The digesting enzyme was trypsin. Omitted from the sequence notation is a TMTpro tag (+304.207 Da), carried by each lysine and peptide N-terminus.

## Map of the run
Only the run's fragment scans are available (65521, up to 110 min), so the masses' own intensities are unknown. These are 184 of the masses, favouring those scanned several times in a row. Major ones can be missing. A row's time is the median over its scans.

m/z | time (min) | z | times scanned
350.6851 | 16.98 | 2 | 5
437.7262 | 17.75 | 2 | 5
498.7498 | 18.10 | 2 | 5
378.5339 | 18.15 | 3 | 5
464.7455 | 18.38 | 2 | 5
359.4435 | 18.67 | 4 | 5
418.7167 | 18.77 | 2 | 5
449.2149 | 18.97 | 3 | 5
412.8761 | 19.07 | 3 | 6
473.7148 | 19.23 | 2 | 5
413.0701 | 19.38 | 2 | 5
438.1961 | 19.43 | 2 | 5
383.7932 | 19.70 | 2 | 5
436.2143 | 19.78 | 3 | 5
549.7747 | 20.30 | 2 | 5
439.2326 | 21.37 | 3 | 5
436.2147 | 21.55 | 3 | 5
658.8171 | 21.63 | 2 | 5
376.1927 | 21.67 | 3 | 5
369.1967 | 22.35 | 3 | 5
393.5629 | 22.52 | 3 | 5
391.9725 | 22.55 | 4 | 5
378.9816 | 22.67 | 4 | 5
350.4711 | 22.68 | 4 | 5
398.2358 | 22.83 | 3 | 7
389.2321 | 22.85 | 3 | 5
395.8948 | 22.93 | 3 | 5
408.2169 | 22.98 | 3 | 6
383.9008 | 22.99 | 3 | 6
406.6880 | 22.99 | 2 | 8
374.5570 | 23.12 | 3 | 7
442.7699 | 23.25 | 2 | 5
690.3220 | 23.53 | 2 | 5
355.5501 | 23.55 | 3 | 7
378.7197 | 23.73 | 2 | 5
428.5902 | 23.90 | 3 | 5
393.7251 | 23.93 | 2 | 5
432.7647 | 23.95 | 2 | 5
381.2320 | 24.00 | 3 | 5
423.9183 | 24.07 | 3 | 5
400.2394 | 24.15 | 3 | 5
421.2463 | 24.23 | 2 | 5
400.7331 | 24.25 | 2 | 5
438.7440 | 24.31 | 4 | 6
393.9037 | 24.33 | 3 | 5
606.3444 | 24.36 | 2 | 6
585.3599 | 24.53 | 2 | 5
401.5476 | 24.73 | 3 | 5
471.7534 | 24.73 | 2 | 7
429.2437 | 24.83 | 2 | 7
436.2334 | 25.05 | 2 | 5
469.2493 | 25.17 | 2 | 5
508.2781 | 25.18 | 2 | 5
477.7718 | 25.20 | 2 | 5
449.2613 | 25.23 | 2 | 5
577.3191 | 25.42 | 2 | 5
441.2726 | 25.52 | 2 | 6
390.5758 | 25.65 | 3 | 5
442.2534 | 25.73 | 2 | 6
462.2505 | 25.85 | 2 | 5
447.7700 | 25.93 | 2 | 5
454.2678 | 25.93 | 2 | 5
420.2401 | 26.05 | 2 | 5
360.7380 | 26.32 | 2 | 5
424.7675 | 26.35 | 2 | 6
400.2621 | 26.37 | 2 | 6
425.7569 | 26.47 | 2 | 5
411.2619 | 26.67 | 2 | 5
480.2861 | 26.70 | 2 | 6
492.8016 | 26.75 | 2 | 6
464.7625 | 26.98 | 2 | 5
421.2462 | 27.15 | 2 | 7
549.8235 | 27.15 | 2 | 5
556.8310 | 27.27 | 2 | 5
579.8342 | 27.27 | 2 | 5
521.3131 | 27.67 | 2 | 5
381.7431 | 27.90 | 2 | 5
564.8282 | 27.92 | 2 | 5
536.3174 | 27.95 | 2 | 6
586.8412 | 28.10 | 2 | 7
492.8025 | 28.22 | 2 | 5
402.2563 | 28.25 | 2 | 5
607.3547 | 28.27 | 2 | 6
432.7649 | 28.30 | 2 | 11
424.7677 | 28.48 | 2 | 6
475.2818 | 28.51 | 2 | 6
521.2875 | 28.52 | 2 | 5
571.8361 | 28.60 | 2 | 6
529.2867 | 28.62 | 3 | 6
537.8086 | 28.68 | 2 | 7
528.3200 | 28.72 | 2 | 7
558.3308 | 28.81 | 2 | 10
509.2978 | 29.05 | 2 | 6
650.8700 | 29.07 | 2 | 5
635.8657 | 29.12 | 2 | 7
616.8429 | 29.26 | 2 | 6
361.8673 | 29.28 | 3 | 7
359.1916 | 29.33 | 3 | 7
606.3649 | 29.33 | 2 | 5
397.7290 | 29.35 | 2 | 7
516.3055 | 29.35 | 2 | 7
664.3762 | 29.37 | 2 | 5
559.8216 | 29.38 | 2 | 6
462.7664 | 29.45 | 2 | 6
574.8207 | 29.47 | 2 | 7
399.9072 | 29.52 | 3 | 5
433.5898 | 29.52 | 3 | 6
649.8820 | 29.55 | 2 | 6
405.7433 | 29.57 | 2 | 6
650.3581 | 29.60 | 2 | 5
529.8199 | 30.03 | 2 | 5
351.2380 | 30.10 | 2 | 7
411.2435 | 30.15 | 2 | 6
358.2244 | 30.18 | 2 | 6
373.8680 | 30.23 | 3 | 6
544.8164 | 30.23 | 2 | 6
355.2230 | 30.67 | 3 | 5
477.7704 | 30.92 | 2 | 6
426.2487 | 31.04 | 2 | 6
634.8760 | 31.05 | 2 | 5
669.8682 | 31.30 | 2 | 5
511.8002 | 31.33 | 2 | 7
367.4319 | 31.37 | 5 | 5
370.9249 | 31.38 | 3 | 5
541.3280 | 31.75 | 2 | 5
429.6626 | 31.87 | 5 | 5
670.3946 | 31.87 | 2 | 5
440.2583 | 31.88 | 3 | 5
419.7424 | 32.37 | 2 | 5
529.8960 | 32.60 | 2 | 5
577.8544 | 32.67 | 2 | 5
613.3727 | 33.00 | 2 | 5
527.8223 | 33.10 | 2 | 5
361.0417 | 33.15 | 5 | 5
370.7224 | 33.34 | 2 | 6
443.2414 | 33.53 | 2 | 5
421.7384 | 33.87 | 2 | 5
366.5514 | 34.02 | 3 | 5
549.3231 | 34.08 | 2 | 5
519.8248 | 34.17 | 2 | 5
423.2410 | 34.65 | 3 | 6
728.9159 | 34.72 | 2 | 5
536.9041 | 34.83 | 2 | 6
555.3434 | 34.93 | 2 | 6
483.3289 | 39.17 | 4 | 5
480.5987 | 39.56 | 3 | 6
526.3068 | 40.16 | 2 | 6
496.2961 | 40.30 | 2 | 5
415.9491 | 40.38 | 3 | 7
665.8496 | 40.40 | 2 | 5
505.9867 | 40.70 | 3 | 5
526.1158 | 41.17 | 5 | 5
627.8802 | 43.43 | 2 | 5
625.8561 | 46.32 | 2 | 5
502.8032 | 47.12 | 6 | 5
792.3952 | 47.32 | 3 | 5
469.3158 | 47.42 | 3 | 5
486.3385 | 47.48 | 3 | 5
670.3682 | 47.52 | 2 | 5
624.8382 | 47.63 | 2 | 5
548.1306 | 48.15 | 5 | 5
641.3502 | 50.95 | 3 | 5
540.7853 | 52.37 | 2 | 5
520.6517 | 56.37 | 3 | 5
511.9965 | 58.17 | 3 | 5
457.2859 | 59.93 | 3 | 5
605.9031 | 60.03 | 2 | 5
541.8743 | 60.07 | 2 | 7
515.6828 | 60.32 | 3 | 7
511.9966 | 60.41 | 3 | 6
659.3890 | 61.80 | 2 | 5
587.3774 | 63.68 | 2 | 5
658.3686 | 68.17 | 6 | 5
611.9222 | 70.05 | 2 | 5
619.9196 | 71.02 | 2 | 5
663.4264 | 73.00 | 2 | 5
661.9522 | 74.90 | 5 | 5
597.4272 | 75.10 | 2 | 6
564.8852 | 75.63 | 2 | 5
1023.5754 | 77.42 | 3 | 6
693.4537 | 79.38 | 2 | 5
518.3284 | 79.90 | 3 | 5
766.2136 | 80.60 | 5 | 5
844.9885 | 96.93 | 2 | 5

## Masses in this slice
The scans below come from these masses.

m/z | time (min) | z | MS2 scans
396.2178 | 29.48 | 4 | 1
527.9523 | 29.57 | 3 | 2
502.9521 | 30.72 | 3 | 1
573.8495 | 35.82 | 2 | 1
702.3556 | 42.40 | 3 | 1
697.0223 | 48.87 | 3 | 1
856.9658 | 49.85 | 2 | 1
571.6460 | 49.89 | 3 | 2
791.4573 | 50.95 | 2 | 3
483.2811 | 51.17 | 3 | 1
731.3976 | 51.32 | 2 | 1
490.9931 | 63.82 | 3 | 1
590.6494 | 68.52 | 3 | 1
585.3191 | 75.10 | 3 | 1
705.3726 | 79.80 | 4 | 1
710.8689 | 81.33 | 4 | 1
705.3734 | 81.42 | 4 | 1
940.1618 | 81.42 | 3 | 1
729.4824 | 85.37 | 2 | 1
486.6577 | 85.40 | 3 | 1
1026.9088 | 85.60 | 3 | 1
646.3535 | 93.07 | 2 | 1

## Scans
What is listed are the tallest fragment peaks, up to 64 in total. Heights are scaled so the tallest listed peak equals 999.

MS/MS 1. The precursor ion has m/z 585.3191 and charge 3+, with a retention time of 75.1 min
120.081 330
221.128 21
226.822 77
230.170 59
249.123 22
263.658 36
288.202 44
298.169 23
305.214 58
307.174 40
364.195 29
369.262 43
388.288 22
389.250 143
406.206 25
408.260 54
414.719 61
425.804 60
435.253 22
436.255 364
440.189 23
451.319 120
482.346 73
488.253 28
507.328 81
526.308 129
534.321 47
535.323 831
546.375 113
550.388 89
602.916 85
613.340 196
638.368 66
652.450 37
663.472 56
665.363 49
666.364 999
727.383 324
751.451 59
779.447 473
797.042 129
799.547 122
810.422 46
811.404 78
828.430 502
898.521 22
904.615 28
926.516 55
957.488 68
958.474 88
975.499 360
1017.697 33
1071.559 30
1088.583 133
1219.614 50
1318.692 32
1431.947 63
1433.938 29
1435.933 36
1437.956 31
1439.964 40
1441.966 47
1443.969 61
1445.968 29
Peptide matches:
  MVMLFTNSHTIR (0.99)
What each peak is:
m/z 288.202: y_2
m/z 389.250: y_3
m/z 526.308: y_4
m/z 263.658: y_4(2+)
m/z 613.340: y_5
m/z 307.174: y_5(2+)
m/z 727.383: y_6
m/z 364.195: y_6(2+)
m/z 828.430: y_7
m/z 414.719: y_7(2+)
m/z 975.499: y_8
m/z 488.253: y_8(2+)
m/z 1088.583: y_9
m/z 1219.614: y_10
m/z 1318.692: y_11
m/z 436.255: b_1
m/z 535.323: b_2
m/z 666.364: b_3
m/z 779.447: b_4
m/z 926.516: b_5
m/z 298.169: y_5-18(2+)
m/z 810.422: y_7-18
m/z 811.404: y_7-17
m/z 406.206: y_7-17(2+)
m/z 957.488: y_8-18
m/z 958.474: y_8-17
m/z 1071.559: y_9-17
m/z 408.260: a_1
m/z 507.328: a_2
m/z 638.368: a_3
m/z 751.451: a_4
m/z 898.521: a_5
m/z 221.128: int. FT-28
m/z 249.123: int. FT
m/z 440.189: int. TNSH
m/z 120.081: imm. F
m/z 305.214: intact tag

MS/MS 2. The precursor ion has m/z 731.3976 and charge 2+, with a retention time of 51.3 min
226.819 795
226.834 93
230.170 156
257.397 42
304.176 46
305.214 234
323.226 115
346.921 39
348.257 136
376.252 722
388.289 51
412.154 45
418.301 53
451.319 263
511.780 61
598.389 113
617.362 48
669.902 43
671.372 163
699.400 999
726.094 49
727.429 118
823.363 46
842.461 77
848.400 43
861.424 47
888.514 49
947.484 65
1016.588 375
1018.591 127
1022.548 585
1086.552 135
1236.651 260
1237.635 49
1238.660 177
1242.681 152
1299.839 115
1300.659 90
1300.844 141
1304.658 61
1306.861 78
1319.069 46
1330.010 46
Peptide matches:
  APM[Oxidation]DEFK (0.99)
What each peak is:
m/z 451.319: y_1
m/z 598.389: y_2
m/z 727.429: y_3
m/z 842.461: y_4
m/z 1086.552: y_6
m/z 376.252: b_1
m/z 1022.548: y_6-64
m/z 671.372: b_4-64
m/z 947.484: b_6-64
m/z 348.257: a_1
m/z 699.400: precursor-64(2+)
m/z 305.214: intact tag

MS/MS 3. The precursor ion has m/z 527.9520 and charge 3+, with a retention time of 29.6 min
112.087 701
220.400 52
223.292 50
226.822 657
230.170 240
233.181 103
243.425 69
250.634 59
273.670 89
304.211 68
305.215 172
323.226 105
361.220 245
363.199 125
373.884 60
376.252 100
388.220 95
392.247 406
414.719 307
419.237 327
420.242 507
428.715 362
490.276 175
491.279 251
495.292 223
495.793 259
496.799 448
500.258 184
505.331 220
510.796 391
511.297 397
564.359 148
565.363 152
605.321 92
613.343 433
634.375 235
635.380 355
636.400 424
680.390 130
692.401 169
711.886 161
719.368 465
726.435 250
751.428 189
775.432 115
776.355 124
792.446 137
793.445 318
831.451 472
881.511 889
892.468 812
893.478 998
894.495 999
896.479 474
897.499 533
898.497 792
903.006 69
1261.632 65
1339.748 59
Peptide matches:
  NQGDHLLHSTR (0.90)
What each peak is:
m/z 363.199: y_3
m/z 500.258: y_4
m/z 250.634: y_4(2+)
m/z 613.343: y_5
m/z 726.435: y_6
m/z 719.368: b_4
m/z 428.715: b_5(2+)
m/z 112.087: imm. R-17
m/z 305.215: intact tag

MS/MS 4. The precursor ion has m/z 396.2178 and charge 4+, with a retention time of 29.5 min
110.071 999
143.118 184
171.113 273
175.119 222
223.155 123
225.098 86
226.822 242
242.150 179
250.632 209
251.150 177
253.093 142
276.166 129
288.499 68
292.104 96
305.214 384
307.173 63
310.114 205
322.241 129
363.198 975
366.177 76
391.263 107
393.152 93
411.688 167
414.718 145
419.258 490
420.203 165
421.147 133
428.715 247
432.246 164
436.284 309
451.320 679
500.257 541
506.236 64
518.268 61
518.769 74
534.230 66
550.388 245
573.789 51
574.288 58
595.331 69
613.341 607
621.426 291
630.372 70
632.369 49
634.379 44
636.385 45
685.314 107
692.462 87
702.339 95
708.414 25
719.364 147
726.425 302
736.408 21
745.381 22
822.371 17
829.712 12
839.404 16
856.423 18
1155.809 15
The same neutral mass as scan 3, at another charge and at about the same time. Recurring here: that scan's b_4, b_5(2+), y_3, y_4, y_4(2+), y_5 and y_6.
Peptide matches:
  NQGDHLLHSTR (0.90)
What each peak is:
m/z 175.119: y_1
m/z 276.166: y_2
m/z 363.198: y_3
m/z 500.257: y_4
m/z 250.632: y_4(2+)
m/z 613.341: y_5
m/z 307.173: y_5(2+)
m/z 726.425: y_6
m/z 432.246: y_7(2+)
m/z 288.499: y_7(3+)
m/z 518.268: y_9(2+)
m/z 419.258: b_1
m/z 719.364: b_4
m/z 856.423: b_5
m/z 428.715: b_5(2+)
m/z 595.331: y_5-18
m/z 708.414: y_6-18
m/z 573.789: y_10-17(2+)
m/z 702.339: b_4-17
m/z 839.404: b_5-17
m/z 420.203: b_5-17(2+)
m/z 391.263: a_1
m/z 223.155: int. HL-28
m/z 225.098: int. HS
m/z 251.150: int. HL
m/z 253.093: int. DH
m/z 310.114: int. GDH
m/z 366.177: int. DHL
m/z 110.071: imm. H
m/z 305.214: intact tag
m/z 518.769: y_9(2+) 13C
m/z 574.288: y_10-17(2+) 13C

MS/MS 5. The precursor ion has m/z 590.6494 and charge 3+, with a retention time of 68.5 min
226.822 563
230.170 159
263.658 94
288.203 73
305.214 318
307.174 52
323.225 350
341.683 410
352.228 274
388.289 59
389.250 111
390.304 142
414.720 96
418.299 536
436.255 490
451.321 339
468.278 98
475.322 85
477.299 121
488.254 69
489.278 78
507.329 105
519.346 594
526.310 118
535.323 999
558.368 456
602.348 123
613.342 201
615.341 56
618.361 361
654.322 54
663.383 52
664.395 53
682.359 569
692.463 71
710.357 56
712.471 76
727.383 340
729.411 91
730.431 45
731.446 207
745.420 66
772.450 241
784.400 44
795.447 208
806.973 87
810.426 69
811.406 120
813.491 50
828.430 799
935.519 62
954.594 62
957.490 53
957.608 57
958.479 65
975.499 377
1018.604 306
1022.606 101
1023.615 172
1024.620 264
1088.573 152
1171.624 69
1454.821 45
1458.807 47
Against scan 1, the neutral mass is about 15.99 Da heavier. Recurring here: scan 1's y_4(2+), y_5, y_5(2+), y_6, y_7, y_7(2+), y_8 and y_8(2+). Moved by the same mass: that scan's b_3 to 682.359, b_4 to 795.447.
Peptide matches:
  MVM[Oxidation]LFTNSHTIR (0.99)
What each peak is:
m/z 288.203: y_2
m/z 389.250: y_3
m/z 526.310: y_4
m/z 263.658: y_4(2+)
m/z 613.342: y_5
m/z 307.174: y_5(2+)
m/z 727.383: y_6
m/z 828.430: y_7
m/z 414.720: y_7(2+)
m/z 975.499: y_8
m/z 488.254: y_8(2+)
m/z 436.255: b_1
m/z 535.323: b_2
m/z 682.359: b_3
m/z 795.447: b_4
m/z 710.357: y_6-17
m/z 810.426: y_7-18
m/z 811.406: y_7-17
m/z 957.490: y_8-18
m/z 958.479: y_8-17
m/z 1171.624: y_10-64
m/z 618.361: b_3-64
m/z 731.446: b_4-64
m/z 507.329: a_2
m/z 305.214: intact tag

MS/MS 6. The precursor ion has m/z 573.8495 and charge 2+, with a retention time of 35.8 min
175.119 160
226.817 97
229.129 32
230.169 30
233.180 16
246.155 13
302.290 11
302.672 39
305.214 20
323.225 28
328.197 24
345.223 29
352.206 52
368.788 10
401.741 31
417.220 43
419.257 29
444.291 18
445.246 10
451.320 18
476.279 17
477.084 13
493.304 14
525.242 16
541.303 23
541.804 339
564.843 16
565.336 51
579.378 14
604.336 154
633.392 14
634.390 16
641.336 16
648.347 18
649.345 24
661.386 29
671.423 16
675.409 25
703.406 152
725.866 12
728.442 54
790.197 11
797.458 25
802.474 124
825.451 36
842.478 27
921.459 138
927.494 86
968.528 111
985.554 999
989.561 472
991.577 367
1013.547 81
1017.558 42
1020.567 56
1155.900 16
Peptide matches:
  NGQVVVAR (0.99)
What each peak is:
m/z 175.119: y_1
m/z 246.155: y_2
m/z 345.223: y_3
m/z 444.291: y_4
m/z 671.423: y_6
m/z 728.442: y_7
m/z 419.257: b_1
m/z 476.279: b_2
m/z 604.336: b_3
m/z 703.406: b_4
m/z 802.474: b_5
m/z 229.129: y_2-17
m/z 328.197: y_3-17
m/z 675.409: a_4
m/z 564.843: precursor-18(2+)
m/z 565.336: precursor-17(2+)
m/z 305.214: intact tag

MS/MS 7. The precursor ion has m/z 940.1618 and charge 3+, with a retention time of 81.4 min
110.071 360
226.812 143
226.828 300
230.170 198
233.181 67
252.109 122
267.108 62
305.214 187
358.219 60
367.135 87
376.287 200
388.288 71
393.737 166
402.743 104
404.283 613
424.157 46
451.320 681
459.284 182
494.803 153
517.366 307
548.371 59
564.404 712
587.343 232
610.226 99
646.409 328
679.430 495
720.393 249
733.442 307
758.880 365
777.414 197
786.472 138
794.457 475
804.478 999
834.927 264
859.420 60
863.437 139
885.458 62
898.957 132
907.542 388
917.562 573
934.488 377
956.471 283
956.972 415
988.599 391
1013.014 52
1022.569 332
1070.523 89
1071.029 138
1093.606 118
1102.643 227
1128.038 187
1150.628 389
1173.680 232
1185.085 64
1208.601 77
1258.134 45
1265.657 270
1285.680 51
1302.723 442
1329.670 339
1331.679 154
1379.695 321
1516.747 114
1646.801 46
Peptide matches:
  VLESAIANAEHNDGADIDDLK (0.99)
What each peak is:
m/z 451.320: y_1
m/z 564.404: y_2
m/z 679.430: y_3
m/z 794.457: y_4
m/z 907.542: y_5
m/z 1022.569: y_6
m/z 1093.606: y_7
m/z 1150.628: y_8
m/z 1265.657: y_9
m/z 1379.695: y_10
m/z 1516.747: y_11
m/z 758.880: y_11(2+)
m/z 404.283: b_1
m/z 517.366: b_2
m/z 646.409: b_3
m/z 733.442: b_4
m/z 804.478: b_5
m/z 917.562: b_6
m/z 988.599: b_7
m/z 1102.643: b_8
m/z 1173.680: b_9
m/z 1302.723: b_10
m/z 720.393: b_11(2+)
m/z 777.414: b_12(2+)
m/z 834.927: b_13(2+)
m/z 863.437: b_14(2+)
m/z 898.957: b_15(2+)
m/z 956.471: b_16(2+)
m/z 1013.014: b_17(2+)
m/z 1070.523: b_18(2+)
m/z 1128.038: b_19(2+)
m/z 786.472: b_5-18
m/z 376.287: a_1
m/z 934.488: precursor-17(3+)
m/z 252.109: int. HN
m/z 267.108: int. EH
m/z 367.135: int. HND
m/z 424.157: int. HNDG
m/z 110.071: imm. H
m/z 305.214: intact tag
m/z 956.972: b_16(2+) 13C
m/z 1071.029: b_18(2+) 13C

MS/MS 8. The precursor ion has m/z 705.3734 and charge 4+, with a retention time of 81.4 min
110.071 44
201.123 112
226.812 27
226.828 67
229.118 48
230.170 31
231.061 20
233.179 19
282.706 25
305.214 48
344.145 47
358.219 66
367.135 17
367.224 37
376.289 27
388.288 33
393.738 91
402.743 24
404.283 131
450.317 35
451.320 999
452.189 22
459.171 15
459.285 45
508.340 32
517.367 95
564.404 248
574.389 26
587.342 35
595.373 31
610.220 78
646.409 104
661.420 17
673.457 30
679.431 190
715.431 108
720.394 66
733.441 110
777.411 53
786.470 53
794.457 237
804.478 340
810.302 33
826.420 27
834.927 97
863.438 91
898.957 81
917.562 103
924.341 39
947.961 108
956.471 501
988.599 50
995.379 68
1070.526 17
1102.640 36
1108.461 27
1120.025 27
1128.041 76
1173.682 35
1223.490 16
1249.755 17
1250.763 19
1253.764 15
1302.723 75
Same neutral mass as scan 7, at another charge and at about the same time. Recurring here: that scan's b_15(2+), b_16(2+), b_18(2+), b_19(2+), y_1, y_2, y_3 and y_4.
Peptide matches:
  VLESAIANAEHNDGADIDDLK (0.99)
What each peak is:
m/z 451.320: y_1
m/z 564.404: y_2
m/z 282.706: y_2(2+)
m/z 679.431: y_3
m/z 794.457: y_4
m/z 404.283: b_1
m/z 517.367: b_2
m/z 646.409: b_3
m/z 733.441: b_4
m/z 804.478: b_5
m/z 917.562: b_6
m/z 988.599: b_7
m/z 1102.640: b_8
m/z 1173.682: b_9
m/z 1302.723: b_10
m/z 720.394: b_11(2+)
m/z 777.411: b_12(2+)
m/z 834.927: b_13(2+)
m/z 863.438: b_14(2+)
m/z 898.957: b_15(2+)
m/z 956.471: b_16(2+)
m/z 1070.526: b_18(2+)
m/z 1128.041: b_19(2+)
m/z 661.420: y_3-18
m/z 715.431: b_4-18
m/z 786.470: b_5-18
m/z 826.420: b_13-17(2+)
m/z 947.961: b_16-17(2+)
m/z 376.289: a_1
m/z 201.123: int. DI-28
m/z 229.118: int. DI
m/z 231.061: int. DD
m/z 344.145: int. DID
m/z 367.135: int. HND
m/z 452.189: int. NAEH
m/z 459.171: int. DIDD
m/z 110.071: imm. H
m/z 305.214: intact tag

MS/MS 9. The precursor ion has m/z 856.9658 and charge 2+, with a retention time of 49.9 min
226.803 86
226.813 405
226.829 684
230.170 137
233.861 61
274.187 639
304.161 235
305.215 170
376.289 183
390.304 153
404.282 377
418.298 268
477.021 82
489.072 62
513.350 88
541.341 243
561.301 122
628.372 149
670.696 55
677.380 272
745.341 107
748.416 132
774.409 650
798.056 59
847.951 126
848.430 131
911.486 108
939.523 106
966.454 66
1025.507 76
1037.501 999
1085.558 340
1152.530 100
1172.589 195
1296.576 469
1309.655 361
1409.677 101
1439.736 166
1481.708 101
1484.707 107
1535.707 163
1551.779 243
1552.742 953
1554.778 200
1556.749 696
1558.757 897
Peptide matches:
  VHSPVDGNITDVR (0.90)
What each peak is:
m/z 274.187: y_2
m/z 774.409: y_7
m/z 1085.558: y_10
m/z 1172.589: y_11
m/z 1309.655: y_12
m/z 404.282: b_1
m/z 541.341: b_2
m/z 628.372: b_3
m/z 939.523: b_6
m/z 1439.736: b_11
m/z 376.289: a_1
m/z 513.350: a_2
m/z 305.215: intact tag
Likely interfering peptide: IGSDAYNQGLSER/2 at m/z 857.44, with y_2 304.161, y_5 561.301, b_4 677.380, b_5 748.416, y_9 1037.501, y_10 1152.530, y_12 1296.576

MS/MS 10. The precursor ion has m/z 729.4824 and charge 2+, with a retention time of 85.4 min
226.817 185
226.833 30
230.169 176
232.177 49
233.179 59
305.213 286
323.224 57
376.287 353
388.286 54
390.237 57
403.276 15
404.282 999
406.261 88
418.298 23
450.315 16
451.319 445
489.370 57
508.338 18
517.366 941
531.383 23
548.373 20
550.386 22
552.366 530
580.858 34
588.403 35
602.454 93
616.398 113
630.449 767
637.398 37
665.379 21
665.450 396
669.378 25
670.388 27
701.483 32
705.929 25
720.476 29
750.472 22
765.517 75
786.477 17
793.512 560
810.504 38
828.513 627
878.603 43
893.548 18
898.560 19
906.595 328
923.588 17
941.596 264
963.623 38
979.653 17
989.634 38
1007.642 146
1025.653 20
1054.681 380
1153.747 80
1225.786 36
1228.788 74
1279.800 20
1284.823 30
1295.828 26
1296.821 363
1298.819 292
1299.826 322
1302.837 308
Peptide matches:
  VLIYLTK (0.99)
What each peak is:
m/z 451.319: y_1
m/z 552.366: y_2
m/z 665.450: y_3
m/z 828.513: y_4
m/z 941.596: y_5
m/z 1054.681: y_6
m/z 404.282: b_1
m/z 517.366: b_2
m/z 630.449: b_3
m/z 793.512: b_4
m/z 906.595: b_5
m/z 1007.642: b_6
m/z 810.504: y_4-18
m/z 923.588: y_5-18
m/z 989.634: b_6-18
m/z 376.287: a_1
m/z 489.370: a_2
m/z 602.454: a_3
m/z 765.517: a_4
m/z 878.603: a_5
m/z 979.653: a_6
m/z 720.476: precursor-18(2+)
m/z 390.237: int. LIY
m/z 305.213: intact tag

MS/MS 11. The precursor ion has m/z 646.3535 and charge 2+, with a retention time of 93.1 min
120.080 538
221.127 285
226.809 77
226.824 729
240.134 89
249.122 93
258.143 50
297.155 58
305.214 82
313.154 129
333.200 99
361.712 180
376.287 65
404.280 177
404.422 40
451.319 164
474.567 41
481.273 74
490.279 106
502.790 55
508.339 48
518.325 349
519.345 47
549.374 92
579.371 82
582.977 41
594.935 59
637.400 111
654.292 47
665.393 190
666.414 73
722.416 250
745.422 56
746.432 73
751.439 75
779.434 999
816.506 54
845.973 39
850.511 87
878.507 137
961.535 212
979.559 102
Peptide matches:
  VNFGGVTFF (0.99)
What each peak is:
m/z 313.154: y_2
m/z 404.280: b_1
m/z 518.325: b_2
m/z 665.393: b_3
m/z 722.416: b_4
m/z 779.434: b_5
m/z 878.507: b_6
m/z 979.559: b_7
m/z 961.535: b_7-18
m/z 376.287: a_1
m/z 637.400: a_3
m/z 751.439: a_5
m/z 850.511: a_6
m/z 221.127: int. TF-28
m/z 240.134: int. GVT-18
m/z 249.122: int. TF
m/z 258.143: int. GVT
m/z 120.080: imm. F
m/z 305.214: intact tag

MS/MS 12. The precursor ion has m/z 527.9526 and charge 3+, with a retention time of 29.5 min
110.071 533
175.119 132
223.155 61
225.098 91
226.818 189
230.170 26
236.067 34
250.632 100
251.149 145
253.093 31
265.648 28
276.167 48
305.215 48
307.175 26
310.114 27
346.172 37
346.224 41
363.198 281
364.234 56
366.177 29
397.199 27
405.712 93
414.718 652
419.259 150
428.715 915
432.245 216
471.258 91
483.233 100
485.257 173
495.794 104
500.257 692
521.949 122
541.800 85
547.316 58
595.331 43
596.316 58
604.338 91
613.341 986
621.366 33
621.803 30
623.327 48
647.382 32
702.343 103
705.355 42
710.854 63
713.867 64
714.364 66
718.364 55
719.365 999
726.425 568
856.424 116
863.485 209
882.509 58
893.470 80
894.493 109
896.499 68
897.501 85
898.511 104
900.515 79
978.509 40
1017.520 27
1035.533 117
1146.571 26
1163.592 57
Same precursor as scan 3 and at about the same time. The peaks in common include that scan's b_4, b_5(2+), y_3, y_4, y_4(2+), y_5 and y_6.
Peptide matches:
  NQGDHLLHSTR (0.99)
What each peak is:
m/z 175.119: y_1
m/z 276.167: y_2
m/z 363.198: y_3
m/z 500.257: y_4
m/z 250.632: y_4(2+)
m/z 613.341: y_5
m/z 307.175: y_5(2+)
m/z 726.425: y_6
m/z 863.485: y_7
m/z 432.245: y_7(2+)
m/z 978.509: y_8
m/z 1035.533: y_9
m/z 1163.592: y_10
m/z 419.259: b_1
m/z 547.316: b_2
m/z 604.338: b_3
m/z 719.365: b_4
m/z 856.424: b_5
m/z 428.715: b_5(2+)
m/z 485.257: b_6(2+)
m/z 541.800: b_7(2+)
m/z 346.172: y_3-17
m/z 483.233: y_4-17
m/z 595.331: y_5-18
m/z 596.316: y_5-17
m/z 1017.520: y_9-18
m/z 1146.571: y_10-17
m/z 702.343: b_4-17
m/z 521.949: precursor-18(3+)
m/z 223.155: int. HL-28
m/z 225.098: int. HS
m/z 251.149: int. HL
m/z 253.093: int. DH
m/z 310.114: int. GDH
m/z 364.234: int. HLL
m/z 366.177: int. DHL
m/z 110.071: imm. H
m/z 305.215: intact tag

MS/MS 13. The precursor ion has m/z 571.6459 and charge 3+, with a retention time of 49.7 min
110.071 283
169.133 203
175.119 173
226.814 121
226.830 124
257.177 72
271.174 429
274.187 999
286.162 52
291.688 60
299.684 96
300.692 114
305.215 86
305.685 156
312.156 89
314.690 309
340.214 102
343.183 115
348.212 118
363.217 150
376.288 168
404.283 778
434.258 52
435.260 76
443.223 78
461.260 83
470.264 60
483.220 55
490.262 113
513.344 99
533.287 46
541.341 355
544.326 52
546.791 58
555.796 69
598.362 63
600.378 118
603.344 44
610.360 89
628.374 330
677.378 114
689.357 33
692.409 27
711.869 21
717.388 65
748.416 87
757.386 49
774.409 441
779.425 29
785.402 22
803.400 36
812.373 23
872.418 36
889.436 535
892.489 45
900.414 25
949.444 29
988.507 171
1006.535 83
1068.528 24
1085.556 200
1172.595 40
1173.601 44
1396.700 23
Same neutral mass as scan 9, at another charge and at about the same time. The peaks in common include that scan's b_1, b_2, b_3, y_2, y_7, y_10 and y_11.
Peptide matches:
  VHSPVDGNITDVR (0.99)
What each peak is:
m/z 175.119: y_1
m/z 274.187: y_2
m/z 490.262: y_4
m/z 603.344: y_5
m/z 717.388: y_6
m/z 774.409: y_7
m/z 889.436: y_8
m/z 988.507: y_9
m/z 1085.556: y_10
m/z 1172.595: y_11
m/z 404.283: b_1
m/z 541.341: b_2
m/z 271.174: b_2(2+)
m/z 628.374: b_3
m/z 314.690: b_3(2+)
m/z 363.217: b_4(2+)
m/z 470.264: b_6(2+)
m/z 555.796: b_8(2+)
m/z 757.386: y_7-17
m/z 872.418: y_8-17
m/z 1068.528: y_10-17
m/z 610.360: b_3-18
m/z 305.685: b_3-18(2+)
m/z 461.260: b_6-18(2+)
m/z 546.791: b_8-18(2+)
m/z 376.288: a_1
m/z 513.344: a_2
m/z 600.378: a_3
m/z 312.156: int. PVD
m/z 483.220: int. PVDGN
m/z 110.071: imm. H
m/z 305.215: intact tag
m/z 1173.601: y_11 13C
Likely interfering peptide: IGSDAYNQGLSER/3 at m/z 571.96, with b_4 677.378, y_6 689.357, b_5 748.416, y_7 803.400

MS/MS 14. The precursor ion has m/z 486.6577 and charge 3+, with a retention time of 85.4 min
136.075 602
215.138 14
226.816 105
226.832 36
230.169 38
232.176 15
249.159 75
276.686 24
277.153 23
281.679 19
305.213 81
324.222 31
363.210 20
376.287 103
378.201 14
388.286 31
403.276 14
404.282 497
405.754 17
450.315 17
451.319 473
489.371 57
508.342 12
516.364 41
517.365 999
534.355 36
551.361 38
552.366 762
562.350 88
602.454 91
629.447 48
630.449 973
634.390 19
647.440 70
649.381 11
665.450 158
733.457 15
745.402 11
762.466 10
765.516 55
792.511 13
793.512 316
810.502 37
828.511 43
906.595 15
Same neutral mass as scan 10, at another charge and at about the same time. Recurring here: that scan's b_2, b_3, b_4, b_5, y_1, y_2, y_3 and y_4.
Peptide matches:
  VLIYLTK (0.99)
What each peak is:
m/z 451.319: y_1
m/z 552.366: y_2
m/z 276.686: y_2(2+)
m/z 665.450: y_3
m/z 828.511: y_4
m/z 404.282: b_1
m/z 517.365: b_2
m/z 630.449: b_3
m/z 793.512: b_4
m/z 906.595: b_5
m/z 534.355: y_2-18
m/z 647.440: y_3-18
m/z 324.222: y_3-18(2+)
m/z 810.502: y_4-18
m/z 405.754: y_4-18(2+)
m/z 376.287: a_1
m/z 489.371: a_2
m/z 602.454: a_3
m/z 765.516: a_4
m/z 215.138: int. LT
m/z 249.159: int. IY-28
m/z 277.153: int. IY
m/z 378.201: int. YLT
m/z 136.075: imm. Y
m/z 305.213: intact tag

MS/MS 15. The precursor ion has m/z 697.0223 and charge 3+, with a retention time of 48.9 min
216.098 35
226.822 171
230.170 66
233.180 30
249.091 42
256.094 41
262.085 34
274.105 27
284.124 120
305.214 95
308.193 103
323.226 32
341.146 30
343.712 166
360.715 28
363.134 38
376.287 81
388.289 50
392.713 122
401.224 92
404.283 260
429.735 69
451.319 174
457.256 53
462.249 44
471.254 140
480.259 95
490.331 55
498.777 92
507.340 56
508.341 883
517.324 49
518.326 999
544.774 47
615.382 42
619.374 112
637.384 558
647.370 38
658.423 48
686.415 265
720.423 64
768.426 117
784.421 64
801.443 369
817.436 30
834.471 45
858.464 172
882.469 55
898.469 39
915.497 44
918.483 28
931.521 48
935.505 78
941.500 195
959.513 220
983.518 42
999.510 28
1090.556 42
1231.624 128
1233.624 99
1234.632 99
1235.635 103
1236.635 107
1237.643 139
Peptide matches:
  VNPADGTM[Oxidation]TNMEGK (0.70)
  VNPADGTMTNM[Oxidation]EGK (0.25)
Too few site-determining ions to place the modification firmly.
What each peak is for the leading candidate:
m/z 451.319: y_1
m/z 508.341: y_2
m/z 637.384: y_3
m/z 768.426: y_4
m/z 882.469: y_5
m/z 983.518: y_6
m/z 404.283: b_1
m/z 518.326: b_2
m/z 615.382: b_3
m/z 686.415: b_4
m/z 801.443: b_5
m/z 858.464: b_6
m/z 959.513: b_7
m/z 619.374: y_3-18
m/z 784.421: b_5-17
m/z 941.500: b_7-18
m/z 376.287: a_1
m/z 490.331: a_2
m/z 658.423: a_4
m/z 931.521: a_7
m/z 216.098: int. TN
m/z 249.091: int. TM[Oxidation]
m/z 256.094: int. DGT-18
m/z 274.105: int. DGT
m/z 284.124: int. PAD
m/z 341.146: int. PADG
m/z 363.134: int. M[Oxidation]TN
m/z 305.214: intact tag

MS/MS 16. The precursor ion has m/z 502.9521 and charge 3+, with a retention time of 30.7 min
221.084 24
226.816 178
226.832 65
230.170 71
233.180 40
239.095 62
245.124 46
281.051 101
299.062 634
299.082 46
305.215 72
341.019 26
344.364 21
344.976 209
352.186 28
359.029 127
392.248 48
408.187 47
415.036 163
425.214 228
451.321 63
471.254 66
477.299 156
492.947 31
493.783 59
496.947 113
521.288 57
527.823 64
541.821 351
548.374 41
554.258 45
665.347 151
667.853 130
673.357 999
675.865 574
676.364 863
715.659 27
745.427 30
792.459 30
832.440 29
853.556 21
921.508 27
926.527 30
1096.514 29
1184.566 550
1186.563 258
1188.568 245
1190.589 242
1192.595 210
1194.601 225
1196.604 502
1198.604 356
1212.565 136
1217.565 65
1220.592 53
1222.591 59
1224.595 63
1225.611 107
Peptide matches:
  SEKEYSR (0.65)
What each peak is:
m/z 425.214: y_3
m/z 554.258: y_4
m/z 493.783: y_5(2+)
m/z 392.248: b_1
m/z 521.288: b_2
m/z 477.299: b_3(2+)
m/z 541.821: b_4(2+)
m/z 245.124: y_2-17
m/z 408.187: y_3-17
m/z 496.947: precursor-18(3+)
m/z 305.215: intact tag

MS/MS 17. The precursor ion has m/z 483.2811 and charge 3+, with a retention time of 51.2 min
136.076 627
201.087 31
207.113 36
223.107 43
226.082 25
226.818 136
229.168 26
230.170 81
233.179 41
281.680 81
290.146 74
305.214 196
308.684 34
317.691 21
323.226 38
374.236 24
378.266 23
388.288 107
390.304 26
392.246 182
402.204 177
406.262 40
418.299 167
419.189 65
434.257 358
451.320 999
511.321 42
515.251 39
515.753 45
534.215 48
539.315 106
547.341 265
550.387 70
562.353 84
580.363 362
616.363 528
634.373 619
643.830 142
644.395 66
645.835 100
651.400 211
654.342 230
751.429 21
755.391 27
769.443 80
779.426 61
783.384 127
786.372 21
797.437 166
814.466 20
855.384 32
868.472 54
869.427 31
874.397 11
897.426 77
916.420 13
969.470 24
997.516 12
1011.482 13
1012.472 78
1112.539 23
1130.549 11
Peptide matches:
  EISYAEK (0.99)
What each peak is:
m/z 451.320: y_1
m/z 580.363: y_2
m/z 651.400: y_3
m/z 814.466: y_4
m/z 434.257: b_1
m/z 547.341: b_2
m/z 634.373: b_3
m/z 797.437: b_4
m/z 868.472: b_5
m/z 997.516: b_6
m/z 562.353: y_2-18
m/z 281.680: y_2-18(2+)
m/z 317.691: y_3-17(2+)
m/z 616.363: b_3-18
m/z 779.426: b_4-18
m/z 406.262: a_1
m/z 769.443: a_4
m/z 201.087: int. AE
m/z 136.076: imm. Y
m/z 305.214: intact tag

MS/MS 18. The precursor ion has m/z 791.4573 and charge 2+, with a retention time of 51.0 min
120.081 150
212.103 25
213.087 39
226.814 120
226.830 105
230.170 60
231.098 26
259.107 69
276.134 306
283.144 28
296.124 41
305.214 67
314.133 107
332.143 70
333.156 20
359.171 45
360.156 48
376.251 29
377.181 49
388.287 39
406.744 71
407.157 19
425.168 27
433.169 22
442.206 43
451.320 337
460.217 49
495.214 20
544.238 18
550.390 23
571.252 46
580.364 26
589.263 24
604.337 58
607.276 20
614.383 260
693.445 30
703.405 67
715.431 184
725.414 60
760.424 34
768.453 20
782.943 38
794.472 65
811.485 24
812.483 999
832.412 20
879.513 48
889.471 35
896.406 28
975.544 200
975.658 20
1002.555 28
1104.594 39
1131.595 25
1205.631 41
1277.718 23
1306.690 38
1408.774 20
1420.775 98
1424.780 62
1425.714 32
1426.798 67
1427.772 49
Peptide matches:
  ANNVGELEK (0.99)
What each peak is:
m/z 451.320: y_1
m/z 580.364: y_2
m/z 693.445: y_3
m/z 879.513: y_5
m/z 376.251: b_1
m/z 604.337: b_3
m/z 703.405: b_4
m/z 760.424: b_5
m/z 889.471: b_6
m/z 1002.555: b_7
m/z 1131.595: b_8
m/z 782.943: precursor-17(2+)
m/z 305.214: intact tag

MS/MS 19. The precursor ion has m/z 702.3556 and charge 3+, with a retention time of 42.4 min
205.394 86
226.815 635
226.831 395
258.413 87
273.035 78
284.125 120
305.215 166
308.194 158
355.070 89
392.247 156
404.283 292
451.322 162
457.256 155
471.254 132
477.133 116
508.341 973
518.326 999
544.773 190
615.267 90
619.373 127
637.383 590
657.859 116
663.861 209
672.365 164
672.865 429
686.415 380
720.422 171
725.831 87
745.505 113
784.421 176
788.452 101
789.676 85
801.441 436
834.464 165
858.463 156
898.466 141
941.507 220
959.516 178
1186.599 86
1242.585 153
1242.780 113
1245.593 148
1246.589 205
Peptide matches:
  VNPADGTM[Oxidation]TNM[Oxidation]EGK (0.99)
What each peak is:
m/z 451.322: y_1
m/z 508.341: y_2
m/z 637.383: y_3
m/z 784.421: y_4
m/z 898.466: y_5
m/z 404.283: b_1
m/z 518.326: b_2
m/z 686.415: b_4
m/z 801.441: b_5
m/z 858.463: b_6
m/z 959.516: b_7
m/z 619.373: y_3-18
m/z 720.422: y_4-64
m/z 834.464: y_5-64
m/z 941.507: b_7-18
m/z 284.125: int. PAD
m/z 305.215: intact tag

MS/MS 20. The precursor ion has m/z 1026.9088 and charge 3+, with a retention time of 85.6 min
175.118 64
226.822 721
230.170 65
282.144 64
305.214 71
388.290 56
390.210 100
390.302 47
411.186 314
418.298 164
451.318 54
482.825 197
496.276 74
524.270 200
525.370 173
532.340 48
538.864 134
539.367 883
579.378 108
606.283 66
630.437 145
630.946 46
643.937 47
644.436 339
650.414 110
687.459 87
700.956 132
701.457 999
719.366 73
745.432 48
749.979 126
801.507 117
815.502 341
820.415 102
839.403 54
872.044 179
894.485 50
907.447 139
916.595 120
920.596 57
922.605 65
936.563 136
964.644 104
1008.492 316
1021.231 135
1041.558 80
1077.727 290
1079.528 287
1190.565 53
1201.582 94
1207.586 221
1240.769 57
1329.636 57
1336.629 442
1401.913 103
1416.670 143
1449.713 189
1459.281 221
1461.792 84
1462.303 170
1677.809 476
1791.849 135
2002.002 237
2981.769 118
Peptide matches:
  INKLPLNPMIEQATSTLSESQR (0.99)
What each peak is:
m/z 175.118: y_1
m/z 390.210: y_3
m/z 606.283: y_5
m/z 719.366: y_6
m/z 820.415: y_7
m/z 907.447: y_8
m/z 1008.492: y_9
m/z 1079.528: y_10
m/z 1207.586: y_11
m/z 1336.629: y_12
m/z 1449.713: y_13
m/z 1677.809: y_15
m/z 839.403: y_15(2+)
m/z 1791.849: y_16
m/z 2002.002: y_18
m/z 418.298: b_1
m/z 532.340: b_2
m/z 964.644: b_3
m/z 482.825: b_3(2+)
m/z 1077.727: b_4
m/z 539.367: b_4(2+)
m/z 644.436: b_6(2+)
m/z 1401.913: b_7
m/z 701.457: b_7(2+)
m/z 749.979: b_8(2+)
m/z 815.502: b_9(2+)
m/z 872.044: b_10(2+)
m/z 936.563: b_11(2+)
m/z 1190.565: y_11-17
m/z 579.378: b_5-17(2+)
m/z 390.302: a_1
m/z 1021.231: precursor-17(3+)
m/z 305.214: intact tag

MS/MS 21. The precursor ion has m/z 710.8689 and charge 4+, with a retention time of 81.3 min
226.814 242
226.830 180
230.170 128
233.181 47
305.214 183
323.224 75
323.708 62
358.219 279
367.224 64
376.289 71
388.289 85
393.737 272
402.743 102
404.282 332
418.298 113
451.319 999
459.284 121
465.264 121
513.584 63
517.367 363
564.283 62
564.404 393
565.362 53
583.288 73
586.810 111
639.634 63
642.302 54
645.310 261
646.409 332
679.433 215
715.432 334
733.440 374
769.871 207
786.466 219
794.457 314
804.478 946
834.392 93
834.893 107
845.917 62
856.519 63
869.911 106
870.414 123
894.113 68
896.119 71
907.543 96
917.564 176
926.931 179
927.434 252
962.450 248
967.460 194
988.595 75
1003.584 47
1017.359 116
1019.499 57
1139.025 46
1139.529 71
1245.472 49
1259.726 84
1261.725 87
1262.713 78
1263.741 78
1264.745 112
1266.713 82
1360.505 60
Compared with scan 8, this peptide measures about 21.98 Da heavier. Recurring here: that scan's b_4, b_5, b_6, b_7, y_1, y_2, y_3 and y_4. Shifted by that mass, divided by the ion's charge: scan 8's b_13(2+) to 845.917, b_16(2+) to 967.460, b_19(2+) to 1139.025.
Peptide matches:
  VLESAIANAEHNDGADIDDLK + a sodium ion in place of a proton (+21.982 Da) (site open) (0.90)
What each peak is:
m/z 451.319: y_1
m/z 564.404: y_2
m/z 679.433: y_3
m/z 794.457: y_4
m/z 907.543: y_5
m/z 769.871: y_11(2+)
m/z 513.584: y_11(3+)
m/z 834.392: y_12(2+)
m/z 869.911: y_13(2+)
m/z 926.931: y_14(2+)
m/z 962.450: y_15(2+)
m/z 404.282: b_1
m/z 517.367: b_2
m/z 646.409: b_3
m/z 733.440: b_4
m/z 804.478: b_5
m/z 917.564: b_6
m/z 988.595: b_7
m/z 845.917: b_13(2+)
m/z 967.460: b_16(2+)
m/z 1139.025: b_19(2+)
m/z 715.432: b_4-18
m/z 786.466: b_5-18
m/z 376.289: a_1
m/z 305.214: intact tag
m/z 834.893: y_12(2+) 13C
m/z 870.414: y_13(2+) 13C
m/z 927.434: y_14(2+) 13C
m/z 1139.529: b_19(2+) 13C

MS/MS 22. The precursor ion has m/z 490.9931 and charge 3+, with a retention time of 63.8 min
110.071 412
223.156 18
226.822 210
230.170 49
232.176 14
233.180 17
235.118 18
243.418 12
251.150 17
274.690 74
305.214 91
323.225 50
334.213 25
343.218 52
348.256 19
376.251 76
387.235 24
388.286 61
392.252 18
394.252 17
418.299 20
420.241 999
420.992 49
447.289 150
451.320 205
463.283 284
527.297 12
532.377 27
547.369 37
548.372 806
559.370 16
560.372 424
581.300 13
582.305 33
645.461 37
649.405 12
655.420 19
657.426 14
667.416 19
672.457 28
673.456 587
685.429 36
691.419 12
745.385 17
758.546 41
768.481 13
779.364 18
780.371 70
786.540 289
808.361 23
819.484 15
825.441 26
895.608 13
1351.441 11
Peptide matches:
  AALLLHPK (0.99)
What each peak is:
m/z 451.320: y_1
m/z 548.372: y_2
m/z 274.690: y_2(2+)
m/z 685.429: y_3
m/z 343.218: y_3(2+)
m/z 376.251: b_1
m/z 447.289: b_2
m/z 560.372: b_3
m/z 673.456: b_4
m/z 786.540: b_5
m/z 667.416: y_3-18
m/z 348.256: a_1
m/z 532.377: a_3
m/z 645.461: a_4
m/z 758.546: a_5
m/z 223.156: int. LH-28
m/z 235.118: int. HP
m/z 251.150: int. LH
m/z 110.071: imm. H
m/z 305.214: intact tag

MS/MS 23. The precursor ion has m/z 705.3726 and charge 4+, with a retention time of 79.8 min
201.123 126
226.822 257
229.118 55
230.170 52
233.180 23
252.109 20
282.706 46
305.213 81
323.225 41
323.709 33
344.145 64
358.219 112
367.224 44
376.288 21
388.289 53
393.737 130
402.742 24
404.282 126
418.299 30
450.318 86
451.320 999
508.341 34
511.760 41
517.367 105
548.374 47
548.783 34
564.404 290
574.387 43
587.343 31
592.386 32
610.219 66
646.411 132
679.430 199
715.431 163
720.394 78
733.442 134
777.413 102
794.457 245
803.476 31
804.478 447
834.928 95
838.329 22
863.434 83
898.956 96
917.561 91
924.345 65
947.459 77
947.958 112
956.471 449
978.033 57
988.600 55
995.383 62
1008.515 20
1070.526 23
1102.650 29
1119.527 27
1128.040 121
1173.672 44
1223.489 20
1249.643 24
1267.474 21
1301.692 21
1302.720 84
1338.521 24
Same neutral mass as scan 7, in a different charge state, but 2 min earlier. The peaks in common include scan 7's b_15(2+), b_16(2+), b_18(2+), b_19(2+), y_1, y_2, y_3 and y_4.
Peptide matches:
  VLESAIANAEHNDGADIDDLK (0.99)
What each peak is:
m/z 451.320: y_1
m/z 564.404: y_2
m/z 282.706: y_2(2+)
m/z 679.430: y_3
m/z 794.457: y_4
m/z 404.282: b_1
m/z 517.367: b_2
m/z 646.411: b_3
m/z 733.442: b_4
m/z 804.478: b_5
m/z 917.561: b_6
m/z 988.600: b_7
m/z 1102.650: b_8
m/z 1173.672: b_9
m/z 1302.720: b_10
m/z 720.394: b_11(2+)
m/z 777.413: b_12(2+)
m/z 834.928: b_13(2+)
m/z 863.434: b_14(2+)
m/z 898.956: b_15(2+)
m/z 956.471: b_16(2+)
m/z 1070.526: b_18(2+)
m/z 1128.040: b_19(2+)
m/z 715.431: b_4-18
m/z 947.459: b_16-18(2+)
m/z 947.958: b_16-17(2+)
m/z 1119.527: b_19-17(2+)
m/z 376.288: a_1
m/z 201.123: int. DI-28
m/z 229.118: int. DI
m/z 252.109: int. HN
m/z 344.145: int. DID
m/z 305.213: intact tag

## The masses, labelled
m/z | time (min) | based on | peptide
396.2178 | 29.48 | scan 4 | NQGDHLLHSTR
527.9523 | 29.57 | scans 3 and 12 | NQGDHLLHSTR
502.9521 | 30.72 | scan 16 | SEKEYSR (uncertain)
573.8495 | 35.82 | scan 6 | NGQVVVAR
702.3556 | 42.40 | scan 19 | VNPADGTM[Oxidation]TNM[Oxidation]EGK
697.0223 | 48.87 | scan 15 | VNPADGTM[Oxidation]TNMEGK (site uncertain)
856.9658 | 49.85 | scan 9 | VHSPVDGNITDVR
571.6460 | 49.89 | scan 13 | VHSPVDGNITDVR
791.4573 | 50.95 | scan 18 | ANNVGELEK
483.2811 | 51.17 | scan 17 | EISYAEK
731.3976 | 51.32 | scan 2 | APM[Oxidation]DEFK
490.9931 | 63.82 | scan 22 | AALLLHPK
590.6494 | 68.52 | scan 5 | MVM[Oxidation]LFTNSHTIR
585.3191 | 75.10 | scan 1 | MVMLFTNSHTIR
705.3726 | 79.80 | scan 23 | VLESAIANAEHNDGADIDDLK
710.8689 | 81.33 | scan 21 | VLESAIANAEHNDGADIDDLK + a sodium ion in place of a proton (+21.982 Da) (site open)
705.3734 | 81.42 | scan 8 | VLESAIANAEHNDGADIDDLK
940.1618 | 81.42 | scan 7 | VLESAIANAEHNDGADIDDLK
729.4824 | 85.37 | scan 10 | VLIYLTK
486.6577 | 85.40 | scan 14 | VLIYLTK
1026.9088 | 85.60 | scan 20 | INKLPLNPMIEQATSTLSESQR
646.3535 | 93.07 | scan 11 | VNFGGVTFF